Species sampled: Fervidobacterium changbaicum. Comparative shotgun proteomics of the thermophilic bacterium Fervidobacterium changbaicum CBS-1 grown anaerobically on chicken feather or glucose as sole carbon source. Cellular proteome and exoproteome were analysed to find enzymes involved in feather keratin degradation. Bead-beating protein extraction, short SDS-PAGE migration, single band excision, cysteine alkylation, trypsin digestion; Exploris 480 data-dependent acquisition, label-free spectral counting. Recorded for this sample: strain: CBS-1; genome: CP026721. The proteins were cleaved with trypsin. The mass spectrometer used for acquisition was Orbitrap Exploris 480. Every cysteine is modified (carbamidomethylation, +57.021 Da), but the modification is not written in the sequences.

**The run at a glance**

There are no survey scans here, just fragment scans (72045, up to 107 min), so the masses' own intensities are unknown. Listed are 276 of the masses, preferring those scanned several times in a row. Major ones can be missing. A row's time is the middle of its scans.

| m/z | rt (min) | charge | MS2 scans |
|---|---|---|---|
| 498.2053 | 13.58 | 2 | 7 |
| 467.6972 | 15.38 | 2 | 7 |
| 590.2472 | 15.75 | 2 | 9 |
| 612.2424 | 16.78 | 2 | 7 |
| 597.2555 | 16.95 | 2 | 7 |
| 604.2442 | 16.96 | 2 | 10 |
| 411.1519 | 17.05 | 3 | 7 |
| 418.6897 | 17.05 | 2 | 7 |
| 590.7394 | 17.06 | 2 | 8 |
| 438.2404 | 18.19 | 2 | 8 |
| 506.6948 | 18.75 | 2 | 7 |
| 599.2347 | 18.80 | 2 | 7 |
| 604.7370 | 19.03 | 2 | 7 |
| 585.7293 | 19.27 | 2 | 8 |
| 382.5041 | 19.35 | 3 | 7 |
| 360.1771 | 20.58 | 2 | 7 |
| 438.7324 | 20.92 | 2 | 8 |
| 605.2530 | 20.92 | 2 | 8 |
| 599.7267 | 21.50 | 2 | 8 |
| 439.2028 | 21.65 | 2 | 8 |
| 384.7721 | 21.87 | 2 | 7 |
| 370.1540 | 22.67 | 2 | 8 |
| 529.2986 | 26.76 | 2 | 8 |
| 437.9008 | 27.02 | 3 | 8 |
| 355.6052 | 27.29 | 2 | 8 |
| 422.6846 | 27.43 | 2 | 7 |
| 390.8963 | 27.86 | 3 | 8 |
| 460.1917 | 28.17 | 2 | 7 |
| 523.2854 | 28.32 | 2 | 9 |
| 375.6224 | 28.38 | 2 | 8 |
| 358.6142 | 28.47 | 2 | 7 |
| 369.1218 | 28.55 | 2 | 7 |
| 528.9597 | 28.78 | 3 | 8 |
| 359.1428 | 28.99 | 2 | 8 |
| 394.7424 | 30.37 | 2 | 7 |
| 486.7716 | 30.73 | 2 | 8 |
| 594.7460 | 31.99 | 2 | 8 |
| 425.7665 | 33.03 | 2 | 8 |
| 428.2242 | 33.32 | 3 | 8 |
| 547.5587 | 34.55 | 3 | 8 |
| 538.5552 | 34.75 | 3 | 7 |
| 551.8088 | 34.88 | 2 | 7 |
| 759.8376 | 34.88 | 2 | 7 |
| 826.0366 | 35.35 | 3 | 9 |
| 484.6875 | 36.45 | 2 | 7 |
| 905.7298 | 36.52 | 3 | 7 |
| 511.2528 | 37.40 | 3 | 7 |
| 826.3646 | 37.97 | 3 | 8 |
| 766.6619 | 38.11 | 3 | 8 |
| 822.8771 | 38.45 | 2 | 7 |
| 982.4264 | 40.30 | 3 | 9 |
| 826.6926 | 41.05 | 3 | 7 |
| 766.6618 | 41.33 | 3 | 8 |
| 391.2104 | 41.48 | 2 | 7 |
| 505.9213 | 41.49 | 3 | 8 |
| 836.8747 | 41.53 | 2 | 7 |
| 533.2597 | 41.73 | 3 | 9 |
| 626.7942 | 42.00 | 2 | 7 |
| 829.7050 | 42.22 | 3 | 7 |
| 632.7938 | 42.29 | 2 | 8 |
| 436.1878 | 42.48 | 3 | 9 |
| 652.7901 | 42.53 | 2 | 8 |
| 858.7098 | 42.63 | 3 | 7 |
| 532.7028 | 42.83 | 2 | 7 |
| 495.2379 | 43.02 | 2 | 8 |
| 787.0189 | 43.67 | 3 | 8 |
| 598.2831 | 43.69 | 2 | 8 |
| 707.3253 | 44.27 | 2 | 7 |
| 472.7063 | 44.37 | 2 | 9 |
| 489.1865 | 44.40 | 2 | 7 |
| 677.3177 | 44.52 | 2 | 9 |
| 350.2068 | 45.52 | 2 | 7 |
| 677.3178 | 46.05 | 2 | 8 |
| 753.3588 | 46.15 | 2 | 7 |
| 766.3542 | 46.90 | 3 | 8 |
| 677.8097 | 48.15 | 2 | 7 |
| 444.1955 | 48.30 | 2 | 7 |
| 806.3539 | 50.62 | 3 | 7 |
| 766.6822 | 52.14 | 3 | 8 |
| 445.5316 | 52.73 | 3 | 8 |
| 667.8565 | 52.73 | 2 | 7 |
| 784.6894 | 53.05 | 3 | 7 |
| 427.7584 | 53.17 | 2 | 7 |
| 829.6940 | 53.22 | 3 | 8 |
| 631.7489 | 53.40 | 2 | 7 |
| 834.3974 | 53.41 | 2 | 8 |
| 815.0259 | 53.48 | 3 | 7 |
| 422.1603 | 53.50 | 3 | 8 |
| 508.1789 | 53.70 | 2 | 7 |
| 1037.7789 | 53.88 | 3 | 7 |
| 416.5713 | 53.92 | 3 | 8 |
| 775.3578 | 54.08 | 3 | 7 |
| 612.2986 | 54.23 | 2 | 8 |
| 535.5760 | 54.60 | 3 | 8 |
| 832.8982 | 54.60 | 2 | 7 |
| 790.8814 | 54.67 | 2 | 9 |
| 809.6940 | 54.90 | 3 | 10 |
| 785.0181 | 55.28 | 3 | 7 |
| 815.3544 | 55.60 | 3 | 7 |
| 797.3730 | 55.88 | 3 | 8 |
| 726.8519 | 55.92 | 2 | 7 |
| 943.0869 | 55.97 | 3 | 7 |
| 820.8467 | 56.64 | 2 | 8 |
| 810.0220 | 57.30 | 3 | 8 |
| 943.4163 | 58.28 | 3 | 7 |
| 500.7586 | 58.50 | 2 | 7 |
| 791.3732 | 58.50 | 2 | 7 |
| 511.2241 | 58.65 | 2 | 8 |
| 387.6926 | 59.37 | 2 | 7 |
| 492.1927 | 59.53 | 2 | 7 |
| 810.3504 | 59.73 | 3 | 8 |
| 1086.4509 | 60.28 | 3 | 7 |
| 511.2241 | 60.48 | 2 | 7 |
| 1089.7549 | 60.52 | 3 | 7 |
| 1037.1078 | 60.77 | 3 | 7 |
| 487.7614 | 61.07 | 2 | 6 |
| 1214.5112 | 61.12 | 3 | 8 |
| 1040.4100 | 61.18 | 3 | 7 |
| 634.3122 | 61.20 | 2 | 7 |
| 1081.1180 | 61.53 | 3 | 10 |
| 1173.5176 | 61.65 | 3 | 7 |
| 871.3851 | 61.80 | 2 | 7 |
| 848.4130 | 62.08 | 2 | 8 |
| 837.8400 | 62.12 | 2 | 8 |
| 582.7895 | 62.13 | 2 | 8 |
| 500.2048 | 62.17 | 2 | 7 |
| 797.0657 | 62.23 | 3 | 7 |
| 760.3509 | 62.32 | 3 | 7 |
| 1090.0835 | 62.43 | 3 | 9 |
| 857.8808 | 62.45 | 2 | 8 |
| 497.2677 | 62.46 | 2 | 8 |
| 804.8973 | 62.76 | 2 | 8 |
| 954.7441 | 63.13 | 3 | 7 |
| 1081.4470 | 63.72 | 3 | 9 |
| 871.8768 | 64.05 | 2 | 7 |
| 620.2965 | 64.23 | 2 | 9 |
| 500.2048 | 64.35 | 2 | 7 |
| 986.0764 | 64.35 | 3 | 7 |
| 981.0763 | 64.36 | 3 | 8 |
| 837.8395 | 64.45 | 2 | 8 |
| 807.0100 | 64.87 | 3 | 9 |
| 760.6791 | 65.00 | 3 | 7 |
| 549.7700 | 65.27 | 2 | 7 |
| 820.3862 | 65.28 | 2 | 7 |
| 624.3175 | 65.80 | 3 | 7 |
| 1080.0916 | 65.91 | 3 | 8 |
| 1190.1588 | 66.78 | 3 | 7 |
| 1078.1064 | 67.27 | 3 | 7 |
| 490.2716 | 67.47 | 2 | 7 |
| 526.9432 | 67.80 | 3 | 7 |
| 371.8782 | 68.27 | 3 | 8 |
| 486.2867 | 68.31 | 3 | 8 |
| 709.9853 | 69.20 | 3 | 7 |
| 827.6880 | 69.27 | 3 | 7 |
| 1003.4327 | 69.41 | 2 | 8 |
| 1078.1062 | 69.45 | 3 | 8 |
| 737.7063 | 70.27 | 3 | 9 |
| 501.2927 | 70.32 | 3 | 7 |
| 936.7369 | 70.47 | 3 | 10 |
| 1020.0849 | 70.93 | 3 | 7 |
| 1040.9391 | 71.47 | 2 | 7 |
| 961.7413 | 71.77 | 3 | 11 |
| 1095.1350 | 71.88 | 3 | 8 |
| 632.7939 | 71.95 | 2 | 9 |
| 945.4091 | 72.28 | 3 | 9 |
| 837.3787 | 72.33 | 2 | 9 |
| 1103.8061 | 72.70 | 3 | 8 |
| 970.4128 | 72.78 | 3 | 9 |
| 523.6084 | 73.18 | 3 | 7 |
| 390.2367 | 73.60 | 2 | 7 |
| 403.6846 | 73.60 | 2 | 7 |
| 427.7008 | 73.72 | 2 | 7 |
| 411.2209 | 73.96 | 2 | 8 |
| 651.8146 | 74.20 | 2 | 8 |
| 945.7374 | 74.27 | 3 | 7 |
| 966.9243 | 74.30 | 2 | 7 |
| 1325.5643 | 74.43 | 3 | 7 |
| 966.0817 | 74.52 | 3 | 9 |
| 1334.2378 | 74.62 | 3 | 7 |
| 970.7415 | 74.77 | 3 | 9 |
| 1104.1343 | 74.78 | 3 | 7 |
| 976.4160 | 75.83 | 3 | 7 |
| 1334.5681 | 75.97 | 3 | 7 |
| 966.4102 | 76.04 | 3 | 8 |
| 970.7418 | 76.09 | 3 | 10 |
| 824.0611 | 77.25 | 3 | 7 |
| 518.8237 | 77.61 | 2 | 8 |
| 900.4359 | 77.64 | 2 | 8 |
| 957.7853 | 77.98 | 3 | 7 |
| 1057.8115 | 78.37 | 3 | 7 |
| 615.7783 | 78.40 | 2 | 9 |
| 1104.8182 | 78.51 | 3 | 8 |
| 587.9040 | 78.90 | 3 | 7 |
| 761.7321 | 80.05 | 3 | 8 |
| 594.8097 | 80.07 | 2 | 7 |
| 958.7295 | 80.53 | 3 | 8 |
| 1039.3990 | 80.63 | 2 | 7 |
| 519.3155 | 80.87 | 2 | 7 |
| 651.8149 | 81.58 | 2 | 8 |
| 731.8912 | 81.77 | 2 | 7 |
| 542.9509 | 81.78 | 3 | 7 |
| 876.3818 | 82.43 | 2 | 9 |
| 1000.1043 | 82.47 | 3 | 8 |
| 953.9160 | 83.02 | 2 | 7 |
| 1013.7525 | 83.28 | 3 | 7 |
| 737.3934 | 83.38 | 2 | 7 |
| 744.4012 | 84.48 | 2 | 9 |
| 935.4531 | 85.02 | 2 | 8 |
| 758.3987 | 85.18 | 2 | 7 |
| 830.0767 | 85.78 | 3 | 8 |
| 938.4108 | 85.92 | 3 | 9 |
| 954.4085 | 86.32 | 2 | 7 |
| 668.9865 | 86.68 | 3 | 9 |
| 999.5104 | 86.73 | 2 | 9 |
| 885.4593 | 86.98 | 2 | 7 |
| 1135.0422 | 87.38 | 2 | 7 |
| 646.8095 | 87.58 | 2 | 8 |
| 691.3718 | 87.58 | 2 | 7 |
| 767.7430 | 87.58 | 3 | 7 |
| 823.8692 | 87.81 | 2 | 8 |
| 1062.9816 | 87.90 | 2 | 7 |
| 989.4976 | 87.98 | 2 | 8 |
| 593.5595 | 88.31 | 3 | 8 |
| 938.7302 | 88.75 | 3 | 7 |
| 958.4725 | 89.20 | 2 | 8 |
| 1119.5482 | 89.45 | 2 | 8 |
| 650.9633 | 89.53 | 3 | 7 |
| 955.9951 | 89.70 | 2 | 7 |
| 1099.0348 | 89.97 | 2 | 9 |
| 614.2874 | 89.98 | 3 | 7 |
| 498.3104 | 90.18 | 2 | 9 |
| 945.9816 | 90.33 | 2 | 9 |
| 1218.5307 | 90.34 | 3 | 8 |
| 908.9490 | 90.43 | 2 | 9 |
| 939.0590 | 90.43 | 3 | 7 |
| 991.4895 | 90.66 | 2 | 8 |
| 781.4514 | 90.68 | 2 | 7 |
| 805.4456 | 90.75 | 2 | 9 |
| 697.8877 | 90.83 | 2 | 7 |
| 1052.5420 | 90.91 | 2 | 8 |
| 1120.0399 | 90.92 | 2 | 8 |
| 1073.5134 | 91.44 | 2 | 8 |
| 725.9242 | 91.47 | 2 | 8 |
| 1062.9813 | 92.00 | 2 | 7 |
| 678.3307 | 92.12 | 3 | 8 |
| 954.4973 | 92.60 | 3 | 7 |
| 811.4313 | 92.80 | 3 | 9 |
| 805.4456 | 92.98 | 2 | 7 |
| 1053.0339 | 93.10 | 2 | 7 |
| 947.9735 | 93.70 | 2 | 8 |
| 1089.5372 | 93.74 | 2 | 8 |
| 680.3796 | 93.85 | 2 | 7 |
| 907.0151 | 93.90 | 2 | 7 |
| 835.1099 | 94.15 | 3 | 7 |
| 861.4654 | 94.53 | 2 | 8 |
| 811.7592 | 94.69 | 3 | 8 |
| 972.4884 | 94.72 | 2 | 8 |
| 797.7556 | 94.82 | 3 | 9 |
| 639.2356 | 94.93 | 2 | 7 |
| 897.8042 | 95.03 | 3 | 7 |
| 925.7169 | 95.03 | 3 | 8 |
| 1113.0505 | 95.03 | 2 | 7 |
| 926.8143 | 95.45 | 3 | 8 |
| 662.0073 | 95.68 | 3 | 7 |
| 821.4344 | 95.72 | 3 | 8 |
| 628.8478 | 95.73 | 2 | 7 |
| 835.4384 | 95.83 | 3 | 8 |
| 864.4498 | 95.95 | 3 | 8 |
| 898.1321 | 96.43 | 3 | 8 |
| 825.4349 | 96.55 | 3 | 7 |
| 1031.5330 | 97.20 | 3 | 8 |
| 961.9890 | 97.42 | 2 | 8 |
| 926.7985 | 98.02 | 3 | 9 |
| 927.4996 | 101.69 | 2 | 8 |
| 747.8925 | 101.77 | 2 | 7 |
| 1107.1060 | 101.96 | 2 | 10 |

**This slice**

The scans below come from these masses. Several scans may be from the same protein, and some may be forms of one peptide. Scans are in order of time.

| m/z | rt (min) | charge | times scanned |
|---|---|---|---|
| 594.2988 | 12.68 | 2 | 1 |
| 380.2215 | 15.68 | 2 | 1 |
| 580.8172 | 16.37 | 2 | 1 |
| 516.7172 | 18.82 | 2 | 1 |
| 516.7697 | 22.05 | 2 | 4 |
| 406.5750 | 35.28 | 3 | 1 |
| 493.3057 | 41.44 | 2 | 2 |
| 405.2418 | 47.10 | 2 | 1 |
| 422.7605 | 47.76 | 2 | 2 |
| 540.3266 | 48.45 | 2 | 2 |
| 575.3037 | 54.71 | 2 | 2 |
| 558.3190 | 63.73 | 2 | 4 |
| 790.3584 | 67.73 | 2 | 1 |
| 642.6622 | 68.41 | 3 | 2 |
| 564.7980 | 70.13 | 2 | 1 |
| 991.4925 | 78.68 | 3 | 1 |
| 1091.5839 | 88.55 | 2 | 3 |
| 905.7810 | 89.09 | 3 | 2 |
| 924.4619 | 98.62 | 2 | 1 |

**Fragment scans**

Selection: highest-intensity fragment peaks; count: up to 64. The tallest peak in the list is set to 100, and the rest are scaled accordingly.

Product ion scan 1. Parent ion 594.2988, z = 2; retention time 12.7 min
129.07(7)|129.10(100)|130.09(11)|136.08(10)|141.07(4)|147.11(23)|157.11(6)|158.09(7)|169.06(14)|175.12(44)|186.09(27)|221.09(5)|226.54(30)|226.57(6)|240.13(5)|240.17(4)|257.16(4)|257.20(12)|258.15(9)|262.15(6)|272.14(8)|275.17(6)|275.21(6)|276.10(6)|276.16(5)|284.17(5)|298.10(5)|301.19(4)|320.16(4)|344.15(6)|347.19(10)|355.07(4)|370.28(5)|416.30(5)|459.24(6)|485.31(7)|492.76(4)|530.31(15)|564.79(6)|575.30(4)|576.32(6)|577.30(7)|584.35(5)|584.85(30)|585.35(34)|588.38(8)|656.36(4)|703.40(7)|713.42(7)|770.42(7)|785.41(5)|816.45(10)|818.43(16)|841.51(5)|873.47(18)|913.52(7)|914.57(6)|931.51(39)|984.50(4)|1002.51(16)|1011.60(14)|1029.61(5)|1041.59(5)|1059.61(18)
Proposed peptide: GQEGPSEEVKK [very high]
Peak annotations: y1-H2O (129.10); y1-NH3 (130.09); y1 (147.11); a2 (158.09); b2-NH3 (169.06); b2 (186.09); y2-H2O (257.20); y2 (275.21); b3-NH3 (298.10); y4-H2O (485.31); y9-H2O++ (492.76); y7 (816.45); y8 (873.47); y9-H2O (984.50); y9 (1002.51)

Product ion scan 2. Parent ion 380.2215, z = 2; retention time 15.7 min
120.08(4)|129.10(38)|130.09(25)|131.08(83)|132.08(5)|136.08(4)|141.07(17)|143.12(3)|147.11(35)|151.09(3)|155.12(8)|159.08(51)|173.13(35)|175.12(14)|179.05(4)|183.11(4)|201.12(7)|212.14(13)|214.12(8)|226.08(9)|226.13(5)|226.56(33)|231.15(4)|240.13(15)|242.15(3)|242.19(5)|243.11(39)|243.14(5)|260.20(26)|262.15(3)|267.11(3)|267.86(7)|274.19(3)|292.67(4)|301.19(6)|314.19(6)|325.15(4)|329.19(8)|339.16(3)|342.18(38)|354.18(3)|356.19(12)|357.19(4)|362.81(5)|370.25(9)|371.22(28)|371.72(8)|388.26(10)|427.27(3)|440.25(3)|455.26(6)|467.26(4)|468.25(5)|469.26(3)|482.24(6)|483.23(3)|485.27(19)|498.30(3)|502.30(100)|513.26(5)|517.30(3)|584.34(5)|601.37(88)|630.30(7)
Proposed peptide: GTVNQLK [very high]
Peak annotations: y1-H2O (129.10); y1-NH3 (130.09); a2 (131.08); b2-H2O (141.07); y1 (147.11); b2 (159.08); int(TV-CO) (173.13); int(TV-H2O) (183.11); int(TV) (201.12); int(VN) (214.12); b3-H2O (240.13); int(QL) (242.15); y2-H2O (242.19); int(NQ) (243.11); y4-NH3++ (243.14); y2 (260.20); y5-NH3++ (292.67); y5++ (301.19); int(VNQ) (342.18); b4-H2O (354.18); int(NQL) (356.19); y3-H2O (370.25); y3 (388.26); int(VNQL) (455.26); b5-H2O (482.24); y4-NH3 (485.27); y4 (502.30); y5-NH3 (584.34); y5 (601.37)

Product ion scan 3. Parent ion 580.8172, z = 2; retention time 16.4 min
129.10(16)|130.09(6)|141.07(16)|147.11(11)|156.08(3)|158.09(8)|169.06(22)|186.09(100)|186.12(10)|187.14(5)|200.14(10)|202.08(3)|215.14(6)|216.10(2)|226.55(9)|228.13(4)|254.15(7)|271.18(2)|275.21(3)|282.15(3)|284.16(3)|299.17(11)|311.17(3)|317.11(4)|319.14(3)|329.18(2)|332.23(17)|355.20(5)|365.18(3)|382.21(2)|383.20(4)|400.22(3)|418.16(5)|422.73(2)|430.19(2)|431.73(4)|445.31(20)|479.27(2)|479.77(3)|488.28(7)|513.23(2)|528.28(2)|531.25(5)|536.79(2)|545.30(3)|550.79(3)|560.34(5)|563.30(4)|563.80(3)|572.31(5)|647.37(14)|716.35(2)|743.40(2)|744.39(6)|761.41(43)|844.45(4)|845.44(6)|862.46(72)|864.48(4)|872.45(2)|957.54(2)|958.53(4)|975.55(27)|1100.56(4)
Proposed peptide: ANLTNSDIGKK [very high]
Peak annotations: y1-H2O (129.10); y1-NH3 (130.09); y1 (147.11); a2 (158.09); b2-NH3 (169.06); b2 (186.09); int(GK) (186.12); int(LT-CO) (187.14); int(NL-CO) (200.14); int(NS) (202.08); int(LT) (215.14); int(TN) (216.10); int(NL) (228.13); a3 (271.18); y2 (275.21); b3-NH3 (282.15); b3 (299.17); int(NLT-H2O) (311.17); int(NSD) (317.11); int(NLT) (329.18); y3 (332.23); b4-H2O (382.21); b4-NH3 (383.20); b4 (400.22); int(TNSD) (418.16); y8-H2O++ (422.73); int(NSDI) (430.19); y8++ (431.73); y4 (445.31); y9-H2O++ (479.27); y9-H2O++ isotope (479.77); y9++ (488.28); y10-NH3++ (536.79); y10++ (545.30); y5 (560.34); precursor-NH3++ (572.31); y6 (647.37); y7-H2O (743.40); y7-NH3 (744.39); y7 (761.41); y8-H2O (844.45); y8-NH3 (845.44); y8 (862.46); y9-H2O (957.54); y9 (975.55)

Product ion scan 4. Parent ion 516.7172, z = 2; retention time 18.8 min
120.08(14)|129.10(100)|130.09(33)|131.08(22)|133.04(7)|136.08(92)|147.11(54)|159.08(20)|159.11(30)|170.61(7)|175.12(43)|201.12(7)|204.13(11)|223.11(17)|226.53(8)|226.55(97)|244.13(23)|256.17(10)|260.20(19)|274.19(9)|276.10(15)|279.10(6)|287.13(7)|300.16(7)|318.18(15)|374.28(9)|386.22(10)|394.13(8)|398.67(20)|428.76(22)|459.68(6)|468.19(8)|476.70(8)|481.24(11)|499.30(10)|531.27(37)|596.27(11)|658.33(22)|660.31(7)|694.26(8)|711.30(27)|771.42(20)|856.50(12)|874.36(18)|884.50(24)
Proposed peptide: ASYDDYNGK [very high]
Peak annotations: y1-H2O (129.10); y1-NH3 (130.09); a2 (131.08); immonium Y (136.08); y1 (147.11); b2 (159.08); y2 (204.13); y3 (318.18); int(YDD) (394.13); y4 (481.24); y5 (596.27); y6-NH3 (694.26); y6 (711.30); y7 (874.36)

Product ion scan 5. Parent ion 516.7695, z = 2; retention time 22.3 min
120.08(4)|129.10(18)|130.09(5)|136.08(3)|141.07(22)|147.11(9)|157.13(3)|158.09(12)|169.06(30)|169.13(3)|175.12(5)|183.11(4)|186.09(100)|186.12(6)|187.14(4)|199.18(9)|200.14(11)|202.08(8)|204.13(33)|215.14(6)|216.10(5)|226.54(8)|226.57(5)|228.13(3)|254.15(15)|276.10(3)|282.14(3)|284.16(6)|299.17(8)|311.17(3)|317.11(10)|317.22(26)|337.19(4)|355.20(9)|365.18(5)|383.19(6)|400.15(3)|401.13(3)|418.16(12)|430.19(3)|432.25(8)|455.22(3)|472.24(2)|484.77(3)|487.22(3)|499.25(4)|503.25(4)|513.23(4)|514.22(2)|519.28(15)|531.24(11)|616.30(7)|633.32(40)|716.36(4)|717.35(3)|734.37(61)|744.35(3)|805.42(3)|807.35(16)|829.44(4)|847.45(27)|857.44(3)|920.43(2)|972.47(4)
Against scan 3, the neutral mass is about 128.10 Da lighter. Recurring here: scan 3's b2, b3 and y1. Moved by the same mass: that scan's y3 to 204.13 (y2 here), y4 to 317.22 (y3 here), y5 to 432.25 (y4 here), y6 to 519.28 (y5 here), y7 to 633.32 (y6 here).
Proposed peptide: ANLTNSDIGK [very high]
Peak annotations: y1-H2O (129.10); y1-NH3 (130.09); y1 (147.11); a2 (158.09); b2-NH3 (169.06); b2 (186.09); y2-H2O (186.12); int(LT-CO) (187.14); int(NL-CO) (200.14); int(NS) (202.08); y2 (204.13); int(LT) (215.14); int(TN) (216.10); int(NL) (228.13); b3-NH3 (282.14); b3 (299.17); int(NSD) (317.11); y3 (317.22); b4-NH3 (383.19); int(TNSD) (418.16); int(NSDI) (430.19); y4 (432.25); y9-H2O++ (472.24); y5 (519.28); y6-NH3 (616.30); y6 (633.32); y7-H2O (716.36); y7 (734.37); y8-H2O (829.44); y8 (847.45)

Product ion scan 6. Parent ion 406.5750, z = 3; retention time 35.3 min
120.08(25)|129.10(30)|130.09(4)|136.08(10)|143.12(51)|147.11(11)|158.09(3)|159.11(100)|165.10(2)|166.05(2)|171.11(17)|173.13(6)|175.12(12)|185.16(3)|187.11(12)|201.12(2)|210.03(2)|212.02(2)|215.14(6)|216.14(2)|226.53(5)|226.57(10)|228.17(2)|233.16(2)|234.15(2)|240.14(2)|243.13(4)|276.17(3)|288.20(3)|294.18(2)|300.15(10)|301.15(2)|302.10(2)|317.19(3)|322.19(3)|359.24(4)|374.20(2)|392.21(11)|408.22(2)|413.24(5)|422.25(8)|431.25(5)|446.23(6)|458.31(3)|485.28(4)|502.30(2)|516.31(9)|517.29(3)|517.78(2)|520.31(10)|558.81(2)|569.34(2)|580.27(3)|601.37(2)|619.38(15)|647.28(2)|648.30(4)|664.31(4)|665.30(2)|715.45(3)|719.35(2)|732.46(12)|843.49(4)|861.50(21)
Proposed peptide: SVGIEIVKGTSK [very high]
Peak annotations: y1-H2O (129.10); y1-NH3 (130.09); int(GI-CO) (143.12); y1 (147.11); a2 (159.11); int(GI) (171.11); b2 (187.11); int(IE-CO) (215.14); int(VK) (228.17); y2 (234.15); int(IE) (243.13); int(GIE) (300.15); y4-H2O (374.20); y4 (392.21); int(GIEI) (413.24); y8-H2O++ (422.25); y8++ (431.25); y5-H2O (502.30); y10++ (516.31); y5 (520.31); y6-H2O (601.37); y6 (619.38); y7 (732.46); y8-H2O (843.49); y8 (861.50)

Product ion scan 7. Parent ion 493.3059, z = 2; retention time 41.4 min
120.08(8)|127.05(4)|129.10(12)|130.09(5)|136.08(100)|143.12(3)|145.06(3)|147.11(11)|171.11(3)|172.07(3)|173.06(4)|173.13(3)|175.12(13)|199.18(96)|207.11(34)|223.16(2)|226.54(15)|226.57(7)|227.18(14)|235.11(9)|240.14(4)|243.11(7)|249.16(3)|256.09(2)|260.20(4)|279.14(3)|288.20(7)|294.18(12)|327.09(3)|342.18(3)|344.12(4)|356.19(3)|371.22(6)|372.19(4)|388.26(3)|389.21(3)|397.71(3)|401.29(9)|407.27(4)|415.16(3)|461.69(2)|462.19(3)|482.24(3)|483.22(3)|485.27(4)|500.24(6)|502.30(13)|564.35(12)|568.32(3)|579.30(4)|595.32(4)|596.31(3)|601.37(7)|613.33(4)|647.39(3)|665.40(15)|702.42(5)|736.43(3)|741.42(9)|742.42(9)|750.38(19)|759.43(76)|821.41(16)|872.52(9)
Against scan 2, the neutral mass is about 226.17 Da heavier. The peaks in common include scan 2's y1, y2, y3, y4 and y5.
Proposed peptide: LIGTVNQLK [very high]
Peak annotations: y1-H2O (129.10); y1-NH3 (130.09); int(IG-CO) (143.12); y1 (147.11); int(IG) (171.11); a2 (199.18); b2 (227.18); int(NQ) (243.11); y2 (260.20); int(VNQ) (342.18); int(NQL) (356.19); y3-NH3 (371.22); int(GTVN) (372.19); y3 (388.26); y4-NH3 (485.27); y4 (502.30); y5 (601.37); y6 (702.42); y7-H2O (741.42); y7-NH3 (742.42); y7 (759.43); y8 (872.52)

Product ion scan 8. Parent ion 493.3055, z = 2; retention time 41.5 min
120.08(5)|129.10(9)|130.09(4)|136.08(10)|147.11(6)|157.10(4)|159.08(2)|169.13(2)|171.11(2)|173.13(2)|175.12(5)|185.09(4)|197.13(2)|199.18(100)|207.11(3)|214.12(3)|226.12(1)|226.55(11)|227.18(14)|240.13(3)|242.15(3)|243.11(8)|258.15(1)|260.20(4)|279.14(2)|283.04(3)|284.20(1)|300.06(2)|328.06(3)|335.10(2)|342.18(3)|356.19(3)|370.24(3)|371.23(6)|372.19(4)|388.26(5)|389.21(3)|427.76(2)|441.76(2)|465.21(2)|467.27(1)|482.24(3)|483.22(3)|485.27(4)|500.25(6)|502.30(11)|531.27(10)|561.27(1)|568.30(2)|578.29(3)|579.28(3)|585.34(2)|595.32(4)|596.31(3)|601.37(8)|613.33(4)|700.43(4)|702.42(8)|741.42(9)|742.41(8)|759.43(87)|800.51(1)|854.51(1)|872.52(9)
The same precursor as scan 7 and at about the same time. Shared peaks include scan 7's y1, y2, y3, y4, y5, y6, y7 and y8.
Proposed peptide: LIGTVNQLK [very high]
Peak annotations: y1-H2O (129.10); y1-NH3 (130.09); y1 (147.11); int(GT) (159.08); int(IG) (171.11); a2 (199.18); int(VN) (214.12); b2 (227.18); int(GTV-H2O) (240.13); int(QL) (242.15); int(NQ) (243.11); int(GTV) (258.15); y2 (260.20); b3 (284.20); int(VNQ) (342.18); int(NQL) (356.19); y3-H2O (370.24); y3-NH3 (371.23); int(GTVN) (372.19); y3 (388.26); y8-H2O++ (427.76); y4-NH3 (485.27); y4 (502.30); y5 (601.37); y6 (702.42); y7-H2O (741.42); y7-NH3 (742.41); y7 (759.43); y8-H2O (854.51); y8 (872.52)

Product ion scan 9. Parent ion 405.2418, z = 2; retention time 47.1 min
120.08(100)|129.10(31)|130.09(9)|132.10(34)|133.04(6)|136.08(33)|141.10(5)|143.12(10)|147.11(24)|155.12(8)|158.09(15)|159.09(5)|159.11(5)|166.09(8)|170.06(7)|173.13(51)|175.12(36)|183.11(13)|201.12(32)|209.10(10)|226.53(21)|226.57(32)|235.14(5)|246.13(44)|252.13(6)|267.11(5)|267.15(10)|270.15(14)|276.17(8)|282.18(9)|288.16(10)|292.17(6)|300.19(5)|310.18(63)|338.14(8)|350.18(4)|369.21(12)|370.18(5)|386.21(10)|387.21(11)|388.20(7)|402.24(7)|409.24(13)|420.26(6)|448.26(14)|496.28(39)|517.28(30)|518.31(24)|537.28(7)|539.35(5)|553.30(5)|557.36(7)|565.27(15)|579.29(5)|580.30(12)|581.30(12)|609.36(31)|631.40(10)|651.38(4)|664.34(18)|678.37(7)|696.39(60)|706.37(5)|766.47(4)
Proposed peptide: LSISVYK [very high]
Peak annotations: y1-H2O (129.10); y1-NH3 (130.09); immonium Y (136.08); y1 (147.11); a2 (173.13); b2-H2O (183.11); b2 (201.12); int(SIS-H2O) (270.15); int(ISV-H2O) (282.18); int(SIS) (288.16); y2-H2O (292.17); int(ISV) (300.19); y2 (310.18); y3 (409.24); y4 (496.28); y5 (609.36); y6 (696.39)

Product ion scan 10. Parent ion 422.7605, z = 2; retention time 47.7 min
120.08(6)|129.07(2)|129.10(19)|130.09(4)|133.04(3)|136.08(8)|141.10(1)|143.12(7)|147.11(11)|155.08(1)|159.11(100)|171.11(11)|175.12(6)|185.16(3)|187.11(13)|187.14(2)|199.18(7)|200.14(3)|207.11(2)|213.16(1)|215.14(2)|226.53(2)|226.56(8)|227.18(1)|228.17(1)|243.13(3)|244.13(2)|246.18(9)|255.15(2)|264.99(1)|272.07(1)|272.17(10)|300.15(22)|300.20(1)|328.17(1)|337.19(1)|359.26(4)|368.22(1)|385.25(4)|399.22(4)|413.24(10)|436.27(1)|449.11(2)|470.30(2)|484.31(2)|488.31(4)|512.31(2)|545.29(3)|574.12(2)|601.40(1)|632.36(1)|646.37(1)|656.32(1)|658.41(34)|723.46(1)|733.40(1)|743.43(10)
Against scan 6, the neutral mass is about 373.20 Da lighter. The peaks in common include scan 6's b2 and y1. Shifted by that mass: that scan's y6 to 246.18 (y2 here), y7 to 359.26 (y3 here), y8 to 488.31 (y4 here).
Proposed peptide: SVGIEIVK [very high]
Peak annotations: y1-H2O (129.10); y1-NH3 (130.09); int(GI-CO) (143.12); y1 (147.11); a2 (159.11); int(GI) (171.11); int(IV-CO) (185.16); b2 (187.11); int(IV) (213.16); int(IE-CO) (215.14); y2-H2O (228.17); int(IE) (243.13); b3 (244.13); y2 (246.18); int(GIE) (300.15); y3 (359.26); int(VGIE) (399.22); int(GIEI) (413.24); y4-H2O (470.30); y4 (488.31); y5 (601.40); y6 (658.41)

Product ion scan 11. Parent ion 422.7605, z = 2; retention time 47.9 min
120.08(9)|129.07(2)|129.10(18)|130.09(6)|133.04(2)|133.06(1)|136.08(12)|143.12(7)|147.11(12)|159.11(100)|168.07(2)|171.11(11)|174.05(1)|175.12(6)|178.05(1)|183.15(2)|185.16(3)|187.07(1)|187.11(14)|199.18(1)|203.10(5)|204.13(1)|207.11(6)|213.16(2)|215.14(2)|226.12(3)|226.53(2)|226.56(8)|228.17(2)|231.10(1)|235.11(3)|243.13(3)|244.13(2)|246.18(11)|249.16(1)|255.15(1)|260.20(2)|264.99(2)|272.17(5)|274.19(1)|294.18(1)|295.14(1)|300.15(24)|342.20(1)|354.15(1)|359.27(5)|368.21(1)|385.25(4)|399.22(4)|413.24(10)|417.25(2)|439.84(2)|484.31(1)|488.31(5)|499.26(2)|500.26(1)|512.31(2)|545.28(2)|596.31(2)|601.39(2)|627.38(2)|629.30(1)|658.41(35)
The same precursor as scan 10 and at about the same time. Shared peaks include scan 10's b2, b3, y1, y2, y3, y4, y5 and y6.
Proposed peptide: SVGIEIVK [very high]
Peak annotations: y1-H2O (129.10); y1-NH3 (130.09); int(GI-CO) (143.12); y1 (147.11); a2 (159.11); int(GI) (171.11); int(IV-CO) (185.16); b2 (187.11); int(IV) (213.16); int(IE-CO) (215.14); b3-H2O (226.12); y2-H2O (228.17); int(IE) (243.13); b3 (244.13); y2 (246.18); int(GIE) (300.15); int(EIV) (342.20); y3 (359.27); int(VGIE) (399.22); int(GIEI) (413.24); y4 (488.31); y5 (601.39); y6 (658.41)

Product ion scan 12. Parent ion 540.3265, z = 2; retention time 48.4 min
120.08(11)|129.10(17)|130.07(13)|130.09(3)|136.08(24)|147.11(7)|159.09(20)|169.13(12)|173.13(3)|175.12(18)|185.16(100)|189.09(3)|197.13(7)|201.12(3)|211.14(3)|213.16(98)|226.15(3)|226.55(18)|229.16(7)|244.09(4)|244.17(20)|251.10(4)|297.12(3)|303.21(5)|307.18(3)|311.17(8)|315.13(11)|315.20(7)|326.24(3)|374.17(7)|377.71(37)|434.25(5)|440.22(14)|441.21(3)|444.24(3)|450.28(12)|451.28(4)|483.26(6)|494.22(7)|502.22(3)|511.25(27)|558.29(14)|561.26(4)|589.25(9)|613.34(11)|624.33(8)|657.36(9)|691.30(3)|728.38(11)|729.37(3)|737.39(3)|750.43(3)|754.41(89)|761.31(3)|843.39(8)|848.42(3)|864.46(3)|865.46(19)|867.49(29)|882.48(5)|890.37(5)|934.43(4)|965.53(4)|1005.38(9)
Proposed peptide: VIIPVNEAPK [very high]
Peak annotations: y1-H2O (129.10); y1-NH3 (130.09); y1 (147.11); int(PV-CO) (169.13); a2 (185.16); int(PV) (197.13); int(IP) (211.14); b2 (213.16); y2-H2O (226.15); int(NE) (244.09); y2 (244.17); int(NEA-H2O) (297.12); int(PVN) (311.17); int(NEA) (315.13); y3 (315.20); b3 (326.24); y7++ (377.71); y8++ (434.25); int(PVNE) (440.22); y4 (444.24); int(PVNEA) (511.25); y5 (558.29); y6 (657.36); y7 (754.41); y8 (867.49)

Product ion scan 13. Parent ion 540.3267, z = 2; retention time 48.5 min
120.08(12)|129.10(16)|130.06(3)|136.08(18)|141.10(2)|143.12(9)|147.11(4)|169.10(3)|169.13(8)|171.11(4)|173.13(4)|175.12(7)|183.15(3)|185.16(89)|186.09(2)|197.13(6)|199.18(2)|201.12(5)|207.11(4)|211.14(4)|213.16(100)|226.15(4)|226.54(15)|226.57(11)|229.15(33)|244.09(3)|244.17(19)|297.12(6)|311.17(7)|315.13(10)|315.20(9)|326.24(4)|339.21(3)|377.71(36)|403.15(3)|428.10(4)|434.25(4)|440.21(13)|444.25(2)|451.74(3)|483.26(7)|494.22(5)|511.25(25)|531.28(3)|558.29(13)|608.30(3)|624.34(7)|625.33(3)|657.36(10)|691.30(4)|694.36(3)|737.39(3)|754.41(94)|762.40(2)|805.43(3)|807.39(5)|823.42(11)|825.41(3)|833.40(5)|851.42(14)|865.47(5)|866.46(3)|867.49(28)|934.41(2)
The same precursor as scan 12 and at about the same time. Recurring here: that scan's y3, y4, y5, y6, y7, y7++, y8 and y8++.
Proposed peptide: VIIPVNEAPK [very high]
Peak annotations: y1-H2O (129.10); int(AP-CO) (141.10); y1 (147.11); int(AP) (169.10); int(PV-CO) (169.13); int(IP-CO) (183.15); a2 (185.16); int(PV) (197.13); int(IP) (211.14); b2 (213.16); y2-H2O (226.15); int(NE) (244.09); y2 (244.17); int(NEA-H2O) (297.12); int(PVN) (311.17); int(NEA) (315.13); y3 (315.20); b3 (326.24); y7++ (377.71); y8++ (434.25); int(PVNE) (440.21); y4 (444.25); int(PVNEA) (511.25); y5 (558.29); int(PVNEAP) (608.30); y6 (657.36); y7-NH3 (737.39); y7 (754.41); y8 (867.49)

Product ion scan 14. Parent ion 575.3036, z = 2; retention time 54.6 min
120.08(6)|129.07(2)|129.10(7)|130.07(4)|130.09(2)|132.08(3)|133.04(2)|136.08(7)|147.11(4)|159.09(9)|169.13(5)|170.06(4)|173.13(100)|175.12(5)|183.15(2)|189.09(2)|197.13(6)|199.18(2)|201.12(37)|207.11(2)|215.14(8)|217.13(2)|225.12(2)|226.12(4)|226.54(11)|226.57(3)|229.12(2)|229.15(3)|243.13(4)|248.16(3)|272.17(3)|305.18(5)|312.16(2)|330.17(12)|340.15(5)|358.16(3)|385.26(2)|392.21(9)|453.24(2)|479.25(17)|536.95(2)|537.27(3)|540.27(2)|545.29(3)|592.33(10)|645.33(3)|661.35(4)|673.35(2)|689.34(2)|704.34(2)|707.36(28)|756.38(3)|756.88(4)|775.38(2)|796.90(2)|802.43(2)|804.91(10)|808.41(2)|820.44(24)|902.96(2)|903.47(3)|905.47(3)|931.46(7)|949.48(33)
Proposed peptide: SLEIDLSSGTK [very high]
Peak annotations: y1-H2O (129.10); y1-NH3 (130.09); y1 (147.11); a2 (173.13); b2 (201.12); int(LE-CO) (215.14); int(LE-H2O) (225.12); int(LE) (243.13); y2 (248.16); y3 (305.18); b3-H2O (312.16); b3 (330.17); int(EID) (358.16); y4 (392.21); y5 (479.25); b5-H2O (540.27); y6 (592.33); y7-H2O (689.34); y7 (707.36); y8-H2O (802.43); y8 (820.44); y9 (949.48)

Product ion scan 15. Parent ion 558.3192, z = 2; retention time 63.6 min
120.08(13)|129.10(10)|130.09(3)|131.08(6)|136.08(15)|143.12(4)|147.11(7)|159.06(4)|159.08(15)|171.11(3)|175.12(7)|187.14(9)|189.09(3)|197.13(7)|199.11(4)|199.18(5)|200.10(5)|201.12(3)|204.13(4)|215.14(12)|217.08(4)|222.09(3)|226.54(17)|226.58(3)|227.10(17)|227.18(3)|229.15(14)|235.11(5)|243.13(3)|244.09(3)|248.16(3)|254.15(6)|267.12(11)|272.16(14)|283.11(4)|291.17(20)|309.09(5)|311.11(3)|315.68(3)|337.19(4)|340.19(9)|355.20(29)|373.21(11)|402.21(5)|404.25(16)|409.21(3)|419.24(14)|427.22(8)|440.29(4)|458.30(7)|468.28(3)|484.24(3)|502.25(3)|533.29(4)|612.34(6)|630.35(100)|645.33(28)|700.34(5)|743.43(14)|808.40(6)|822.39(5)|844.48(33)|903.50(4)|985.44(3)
Proposed peptide: TGITIPEISGK [very high]
Peak annotations: y1-H2O (129.10); y1-NH3 (130.09); a2 (131.08); int(GI-CO) (143.12); y1 (147.11); b2 (159.08); int(GI) (171.11); int(IT-CO) (187.14); int(IT-H2O) (197.13); int(PE-CO) (199.11); int(IS) (201.12); y2 (204.13); int(IT) (215.14); int(PE) (227.10); int(EI) (243.13); b3-H2O (254.15); b3 (272.16); y3 (291.17); y6++ (315.68); int(IPE) (340.19); b4-H2O (355.20); b4 (373.21); y4 (404.25); int(PEIS) (427.22); b5-H2O (468.28); int(PEISG) (484.24); y5 (533.29); y6-H2O (612.34); y6 (630.35); y7 (743.43); y8 (844.48)

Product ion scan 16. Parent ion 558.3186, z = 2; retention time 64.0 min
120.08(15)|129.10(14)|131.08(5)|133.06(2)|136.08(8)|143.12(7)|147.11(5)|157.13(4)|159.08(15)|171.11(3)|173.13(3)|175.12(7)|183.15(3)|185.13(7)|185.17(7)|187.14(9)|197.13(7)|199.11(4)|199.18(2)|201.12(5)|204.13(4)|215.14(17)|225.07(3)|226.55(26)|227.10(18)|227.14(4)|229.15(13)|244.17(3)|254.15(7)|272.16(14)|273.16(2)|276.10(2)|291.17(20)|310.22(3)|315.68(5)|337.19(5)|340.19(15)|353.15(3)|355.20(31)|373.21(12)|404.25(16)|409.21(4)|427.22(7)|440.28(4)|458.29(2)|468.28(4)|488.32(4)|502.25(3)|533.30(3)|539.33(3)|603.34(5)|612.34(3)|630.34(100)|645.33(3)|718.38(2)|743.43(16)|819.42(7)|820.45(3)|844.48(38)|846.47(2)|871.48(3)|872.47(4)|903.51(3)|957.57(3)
The same precursor as scan 15 and at about the same time. The peaks in common include that scan's y2, y3, y4, y5, y6, y6++, y7 and y8.
Proposed peptide: TGITIPEISGK [very high]
Peak annotations: y1-H2O (129.10); a2 (131.08); int(GI-CO) (143.12); y1 (147.11); b2 (159.08); int(GI) (171.11); int(IS-CO) (173.13); int(IT-CO) (187.14); int(IT-H2O) (197.13); int(PE-CO) (199.11); int(IS) (201.12); y2 (204.13); int(IT) (215.14); int(PE) (227.10); a3 (244.17); b3-H2O (254.15); b3 (272.16); y3 (291.17); y6++ (315.68); int(IPE) (340.19); b4-H2O (355.20); b4 (373.21); y4 (404.25); int(PEIS) (427.22); b5-H2O (468.28); y5 (533.30); y6-H2O (612.34); y6 (630.34); y7 (743.43); y8 (844.48); y9 (957.57)

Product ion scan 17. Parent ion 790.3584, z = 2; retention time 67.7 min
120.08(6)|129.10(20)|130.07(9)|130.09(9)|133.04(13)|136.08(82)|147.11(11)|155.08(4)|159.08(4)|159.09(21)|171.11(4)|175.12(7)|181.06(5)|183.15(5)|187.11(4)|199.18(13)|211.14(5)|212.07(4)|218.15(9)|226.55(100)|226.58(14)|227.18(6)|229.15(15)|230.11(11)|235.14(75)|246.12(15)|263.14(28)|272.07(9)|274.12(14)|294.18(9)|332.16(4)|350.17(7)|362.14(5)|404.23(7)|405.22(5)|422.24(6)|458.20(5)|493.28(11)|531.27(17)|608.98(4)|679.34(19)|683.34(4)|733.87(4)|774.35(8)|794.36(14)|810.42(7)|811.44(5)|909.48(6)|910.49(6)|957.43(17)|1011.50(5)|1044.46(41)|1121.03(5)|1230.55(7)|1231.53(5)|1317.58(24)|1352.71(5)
Proposed peptide: YVSWSYDGEAQFK [very high]
Peak annotations: immonium F (120.08); y1-H2O (129.10); y1-NH3 (130.09); immonium Y (136.08); y1 (147.11); immonium W (159.09); int(VS) (187.11); a2 (235.14); int(SW-CO) (246.12); b2 (263.14); int(SW) (274.12); y2 (294.18); b3-H2O (332.16); b3 (350.17); y3-H2O (404.23); y3-NH3 (405.22); y3 (422.24); y4 (493.28); y6 (679.34); y7 (794.36); y8 (957.43); y9 (1044.46); y10 (1230.55); y11 (1317.58)

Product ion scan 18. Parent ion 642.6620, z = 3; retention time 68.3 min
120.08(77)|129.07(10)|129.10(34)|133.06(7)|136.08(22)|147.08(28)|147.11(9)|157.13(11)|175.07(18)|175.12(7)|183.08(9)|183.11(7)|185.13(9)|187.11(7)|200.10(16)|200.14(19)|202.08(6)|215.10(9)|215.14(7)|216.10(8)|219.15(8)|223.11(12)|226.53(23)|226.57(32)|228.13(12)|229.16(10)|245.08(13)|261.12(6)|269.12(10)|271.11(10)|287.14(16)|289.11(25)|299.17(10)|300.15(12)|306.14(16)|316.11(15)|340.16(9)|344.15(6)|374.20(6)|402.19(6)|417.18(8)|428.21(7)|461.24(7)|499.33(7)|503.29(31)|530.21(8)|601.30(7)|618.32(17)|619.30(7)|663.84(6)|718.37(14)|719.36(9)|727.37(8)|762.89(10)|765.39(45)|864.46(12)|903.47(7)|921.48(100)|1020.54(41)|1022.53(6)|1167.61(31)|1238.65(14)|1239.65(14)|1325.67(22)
Proposed peptide: SSNLAQSAFVGVFDGNGKK [very high]
Peak annotations: immonium F (120.08); y1-H2O (129.10); a2 (147.08); y1 (147.11); int(LA-CO) (157.13); b2 (175.07); int(LA) (185.13); int(AQ) (200.10); int(NL-CO) (200.14); int(SN) (202.08); int(QS) (216.10); int(NL) (228.13); a3 (261.12); int(AQS-H2O) (269.12); b3-H2O (271.11); int(AQS) (287.14); b3 (289.11); int(NLA) (299.17); int(SAF) (306.14); a4 (374.20); b4 (402.19); y9++ (461.24); y5 (503.29); b6 (601.30); y6 (618.32); y14-H2O++ (718.37); y14++ (727.37); y15++ (762.89); y7 (765.39); y8 (864.46); y9-H2O (903.47); y9 (921.48); y10 (1020.54); y11 (1167.61); y12 (1238.65); y12 isotope (1239.65); y13 (1325.67)

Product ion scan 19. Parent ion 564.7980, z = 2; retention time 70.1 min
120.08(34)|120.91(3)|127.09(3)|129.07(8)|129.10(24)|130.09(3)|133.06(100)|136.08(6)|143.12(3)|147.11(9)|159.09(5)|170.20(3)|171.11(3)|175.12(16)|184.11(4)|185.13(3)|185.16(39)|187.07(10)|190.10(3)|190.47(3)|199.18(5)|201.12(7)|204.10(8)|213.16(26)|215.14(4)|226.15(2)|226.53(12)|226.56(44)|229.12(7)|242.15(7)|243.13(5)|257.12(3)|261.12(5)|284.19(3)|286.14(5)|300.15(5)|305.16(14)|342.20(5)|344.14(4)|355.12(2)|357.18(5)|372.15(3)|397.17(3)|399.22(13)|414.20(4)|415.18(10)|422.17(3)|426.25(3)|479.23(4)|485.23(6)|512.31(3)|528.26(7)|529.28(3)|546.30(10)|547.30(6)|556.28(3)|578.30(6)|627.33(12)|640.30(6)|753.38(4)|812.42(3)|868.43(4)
Proposed peptide: LVADIDLQGAN [very high]
Peak annotations: int(GA) (129.07); y1 (133.06); int(VA-CO) (143.12); int(VA) (171.11); a2 (185.16); y2-NH3 (187.07); int(DI-CO) (201.12); y2 (204.10); b2 (213.16); int(DI) (229.12); int(LQ) (242.15); int(QGA) (257.12); y3 (261.12); b3 (284.19); int(VAD) (286.14); int(ADI) (300.15); int(IDL) (342.20); int(DID) (344.14); int(DLQ) (357.18); y4-NH3 (372.15); b4 (399.22); int(DLQG) (414.20); int(ADID) (415.18); y5-NH3 (485.23); b5 (512.31); precursor-NH3++ (556.28); b6 (627.33)

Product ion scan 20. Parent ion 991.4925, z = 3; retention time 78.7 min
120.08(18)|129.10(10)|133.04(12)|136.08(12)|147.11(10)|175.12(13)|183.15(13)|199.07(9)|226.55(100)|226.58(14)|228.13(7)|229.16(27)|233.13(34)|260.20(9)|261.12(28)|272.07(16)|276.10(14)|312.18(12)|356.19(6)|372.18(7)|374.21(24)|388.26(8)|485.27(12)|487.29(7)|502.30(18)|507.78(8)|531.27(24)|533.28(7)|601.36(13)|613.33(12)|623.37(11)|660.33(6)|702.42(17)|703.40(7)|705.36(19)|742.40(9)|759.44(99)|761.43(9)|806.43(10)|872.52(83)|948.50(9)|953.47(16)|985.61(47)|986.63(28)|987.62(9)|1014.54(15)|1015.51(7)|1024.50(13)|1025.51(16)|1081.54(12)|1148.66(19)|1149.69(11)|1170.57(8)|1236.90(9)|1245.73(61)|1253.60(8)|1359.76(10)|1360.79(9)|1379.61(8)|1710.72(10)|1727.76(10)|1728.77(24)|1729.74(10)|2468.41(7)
Against scan 7, the neutral mass is about 1986.86 Da heavier. Shared peaks include scan 7's y1, y2, y3, y4, y5, y6, y7 and y8.
Proposed peptide: KENIGYTFAGGDGSESNPYLIGTVNQLK [very high]
Peak annotations: immonium F (120.08); y1-H2O (129.10); immonium Y (136.08); y1 (147.11); int(NI) (228.13); int(PY-CO) (233.13); y2 (260.20); int(PY) (261.12); int(NQL) (356.19); b3 (372.18); int(PYL) (374.21); y3 (388.26); b4 (485.27); int(PYLI) (487.29); y4 (502.30); y5 (601.36); y11++ (623.37); y6 (702.42); b6 (705.36); y7-NH3 (742.40); y7 (759.44); y8 (872.52); b8 (953.47); y9 (985.61); b9 (1024.50); b9 isotope (1025.51); b10 (1081.54); y10 (1148.66); y11 (1245.73); b12 (1253.60); y12 (1359.76); b14-H2O (1379.61); b17-NH3 (1710.72); b17 (1727.76)

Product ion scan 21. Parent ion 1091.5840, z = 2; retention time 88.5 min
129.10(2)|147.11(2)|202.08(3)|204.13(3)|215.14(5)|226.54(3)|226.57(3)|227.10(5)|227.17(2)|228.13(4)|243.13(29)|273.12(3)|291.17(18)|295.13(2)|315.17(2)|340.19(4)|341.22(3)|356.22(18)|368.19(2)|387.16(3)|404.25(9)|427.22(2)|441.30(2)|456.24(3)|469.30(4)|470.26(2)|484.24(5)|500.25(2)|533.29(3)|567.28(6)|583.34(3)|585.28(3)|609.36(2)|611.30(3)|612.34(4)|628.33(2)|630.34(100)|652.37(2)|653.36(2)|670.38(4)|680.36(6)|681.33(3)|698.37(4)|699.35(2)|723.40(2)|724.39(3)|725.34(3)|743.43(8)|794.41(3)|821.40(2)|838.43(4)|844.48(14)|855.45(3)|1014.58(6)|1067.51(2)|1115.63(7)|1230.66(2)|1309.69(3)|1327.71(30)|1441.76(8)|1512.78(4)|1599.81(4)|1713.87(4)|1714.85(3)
Against scan 15, the neutral mass is about 1066.53 Da heavier. Recurring here: that scan's y1, y2, y3, y4, y5, y6, y7 and y8.
Proposed peptide: LEILNSANPDTGITIPEISGK [very high]
Peak annotations: y1-H2O (129.10); y1 (147.11); int(NS) (202.08); y2 (204.13); a2 (215.14); int(PE) (227.10); int(IL) (227.17); int(LN) (228.13); b2 (243.13); int(NSA) (273.12); y3 (291.17); int(LNS) (315.17); int(IPE) (340.19); b3 (356.22); int(NSAN) (387.16); y4 (404.25); int(PEIS) (427.22); a4 (441.30); b4 (469.30); int(PDTGI) (484.24); y5 (533.29); b5 (583.34); int(PDTGIT) (585.28); y6-H2O (612.34); y6 (630.34); b6-H2O (652.37); b6 (670.38); b7-H2O (723.40); b7-NH3 (724.39); y7 (743.43); b8-NH3 (838.43); y8 (844.48); b8 (855.45); y10 (1014.58); y11 (1115.63); y12 (1230.66); y13-H2O (1309.69); y13 (1327.71); y14 (1441.76); y15 (1512.78); y16 (1599.81); y17 (1713.87)

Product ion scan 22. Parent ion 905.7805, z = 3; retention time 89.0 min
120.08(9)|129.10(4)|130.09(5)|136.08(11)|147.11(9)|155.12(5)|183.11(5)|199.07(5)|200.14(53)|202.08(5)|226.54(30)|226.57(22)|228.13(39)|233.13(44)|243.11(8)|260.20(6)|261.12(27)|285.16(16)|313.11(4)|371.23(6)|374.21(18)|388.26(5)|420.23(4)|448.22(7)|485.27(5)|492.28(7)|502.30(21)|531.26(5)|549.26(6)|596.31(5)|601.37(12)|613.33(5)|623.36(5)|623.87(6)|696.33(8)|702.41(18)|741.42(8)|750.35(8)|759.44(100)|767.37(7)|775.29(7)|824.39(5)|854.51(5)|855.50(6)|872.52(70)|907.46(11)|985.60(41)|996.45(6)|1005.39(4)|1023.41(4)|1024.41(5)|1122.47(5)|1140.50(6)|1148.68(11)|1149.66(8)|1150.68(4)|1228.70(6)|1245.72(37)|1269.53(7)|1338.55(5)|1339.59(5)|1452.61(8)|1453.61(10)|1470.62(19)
Relative to scan 20, the neutral mass is about 257.14 Da lighter. Shared peaks include that scan's y5, y6, y7, y8, y9, y10, y11 and y11++. Shifted by that mass: scan 20's b4 to 228.13 (b2 here), b6 to 448.22 (b4 here), b8 to 696.33 (b6 here), b9 to 767.37 (b7 here), b12 to 996.45 (b10 here).
Proposed peptide: NIGYTFAGGDGSESNPYLIGTVNQLK [very high]
Peak annotations: immonium F (120.08); y1-H2O (129.10); y1-NH3 (130.09); immonium Y (136.08); y1 (147.11); a2 (200.14); int(SN) (202.08); b2 (228.13); int(PY-CO) (233.13); int(NQ) (243.11); y2 (260.20); int(PY) (261.12); b3 (285.16); y3-NH3 (371.23); int(PYL) (374.21); y3 (388.26); a4 (420.23); b4 (448.22); y4-NH3 (485.27); y4 (502.30); b5-H2O (531.26); y5 (601.37); y11++ (623.36); y11++ isotope (623.87); b6 (696.33); y6 (702.41); y7-H2O (741.42); b7-NH3 (750.35); y7 (759.44); b7 (767.37); b8 (824.39); y8-H2O (854.51); y8-NH3 (855.50); y8 (872.52); y9 (985.60); b10 (996.45); b12 (1140.50); y10 (1148.68); y11-NH3 (1228.70); y11 (1245.72); b13 (1269.53); b14-H2O (1338.55); b15-H2O (1452.61); b15-H2O isotope (1453.61); b15 (1470.62)

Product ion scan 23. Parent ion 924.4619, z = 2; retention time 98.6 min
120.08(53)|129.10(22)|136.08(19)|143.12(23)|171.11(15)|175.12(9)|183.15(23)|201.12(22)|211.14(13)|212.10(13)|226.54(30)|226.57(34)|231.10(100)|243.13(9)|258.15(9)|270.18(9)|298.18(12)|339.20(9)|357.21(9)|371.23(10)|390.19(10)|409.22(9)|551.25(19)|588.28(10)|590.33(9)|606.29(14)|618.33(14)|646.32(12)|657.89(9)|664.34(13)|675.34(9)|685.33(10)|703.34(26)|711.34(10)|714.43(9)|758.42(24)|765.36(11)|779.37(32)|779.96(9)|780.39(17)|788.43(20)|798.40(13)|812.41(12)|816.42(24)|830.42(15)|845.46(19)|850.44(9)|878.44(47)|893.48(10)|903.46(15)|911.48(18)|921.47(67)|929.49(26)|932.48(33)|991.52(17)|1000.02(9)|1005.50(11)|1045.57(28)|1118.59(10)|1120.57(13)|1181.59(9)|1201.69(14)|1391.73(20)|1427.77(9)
Proposed peptide: DIYGWKLEILNSANPD [low]
Peak annotations: immonium Y (136.08); a2 (201.12); y2 (231.10); b8 (1005.50); b9 (1118.59)

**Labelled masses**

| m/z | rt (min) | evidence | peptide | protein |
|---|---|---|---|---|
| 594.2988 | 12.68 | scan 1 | GQEGPSEEVKK | GLUG domain-containing protein (A0ABX5QT97) |
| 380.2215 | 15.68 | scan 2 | GTVNQLK | GLUG domain-containing protein (A0ABX5QT97) |
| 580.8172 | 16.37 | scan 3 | ANLTNSDIGKK | GLUG domain-containing protein (A0ABX5QT97) |
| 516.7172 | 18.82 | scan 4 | ASYDDYNGK | GLUG domain-containing protein (A0ABX5QT97) |
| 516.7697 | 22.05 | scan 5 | ANLTNSDIGK | GLUG domain-containing protein (A0ABX5QT97) |
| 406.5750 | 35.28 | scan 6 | SVGIEIVKGTSK | GLUG domain-containing protein (A0ABX5QT97) |
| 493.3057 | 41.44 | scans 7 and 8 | LIGTVNQLK | GLUG domain-containing protein (A0ABX5QT97) |
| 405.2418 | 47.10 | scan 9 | LSISVYK | GLUG domain-containing protein (A0ABX5QT97) |
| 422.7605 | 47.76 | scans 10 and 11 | SVGIEIVK | GLUG domain-containing protein (A0ABX5QT97) |
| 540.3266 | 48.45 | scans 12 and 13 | VIIPVNEAPK | GLUG domain-containing protein (A0ABX5QT97) |
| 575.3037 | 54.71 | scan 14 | SLEIDLSSGTK | GLUG domain-containing protein (A0ABX5QT97) |
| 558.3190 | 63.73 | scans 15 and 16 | TGITIPEISGK | GLUG domain-containing protein (A0ABX5QT97) |
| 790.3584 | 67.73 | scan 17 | YVSWSYDGEAQFK | GLUG domain-containing protein (A0ABX5QT97) |
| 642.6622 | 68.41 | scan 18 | SSNLAQSAFVGVFDGNGKK | GLUG domain-containing protein (A0ABX5QT97) |
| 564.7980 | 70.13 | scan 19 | LVADIDLQGAN | GLUG domain-containing protein (A0ABX5QT97) |
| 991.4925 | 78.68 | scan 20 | KENIGYTFAGGDGSESNPYLIGTVNQLK | GLUG domain-containing protein (A0ABX5QT97) |
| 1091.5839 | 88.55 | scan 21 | LEILNSANPDTGITIPEISGK | GLUG domain-containing protein (A0ABX5QT97) |
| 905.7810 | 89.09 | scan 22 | NIGYTFAGGDGSESNPYLIGTVNQLK | GLUG domain-containing protein (A0ABX5QT97) |
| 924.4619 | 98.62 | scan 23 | DIYGWKLEILNSANPD (uncertain) | GLUG domain-containing protein (A0ABX5QT97), if the peptide is right |

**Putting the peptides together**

- Scans 1, 2, 3, 4, 5, 6, 7, 8, 9, 10, 11, 12, 13, 14, 15, 16, 17, 18, 19, 20, 21 and 22: 18 peptides of GLUG domain-containing protein (CBS1_07545, A0ABX5QT97). These scans cover residues 49-69, 92-102, 116-126, 187-193, 286-307, 331-339, 341-353, 396-433, 449-459 and 467-485 of its 747 residues. Scan 23 may belong here too.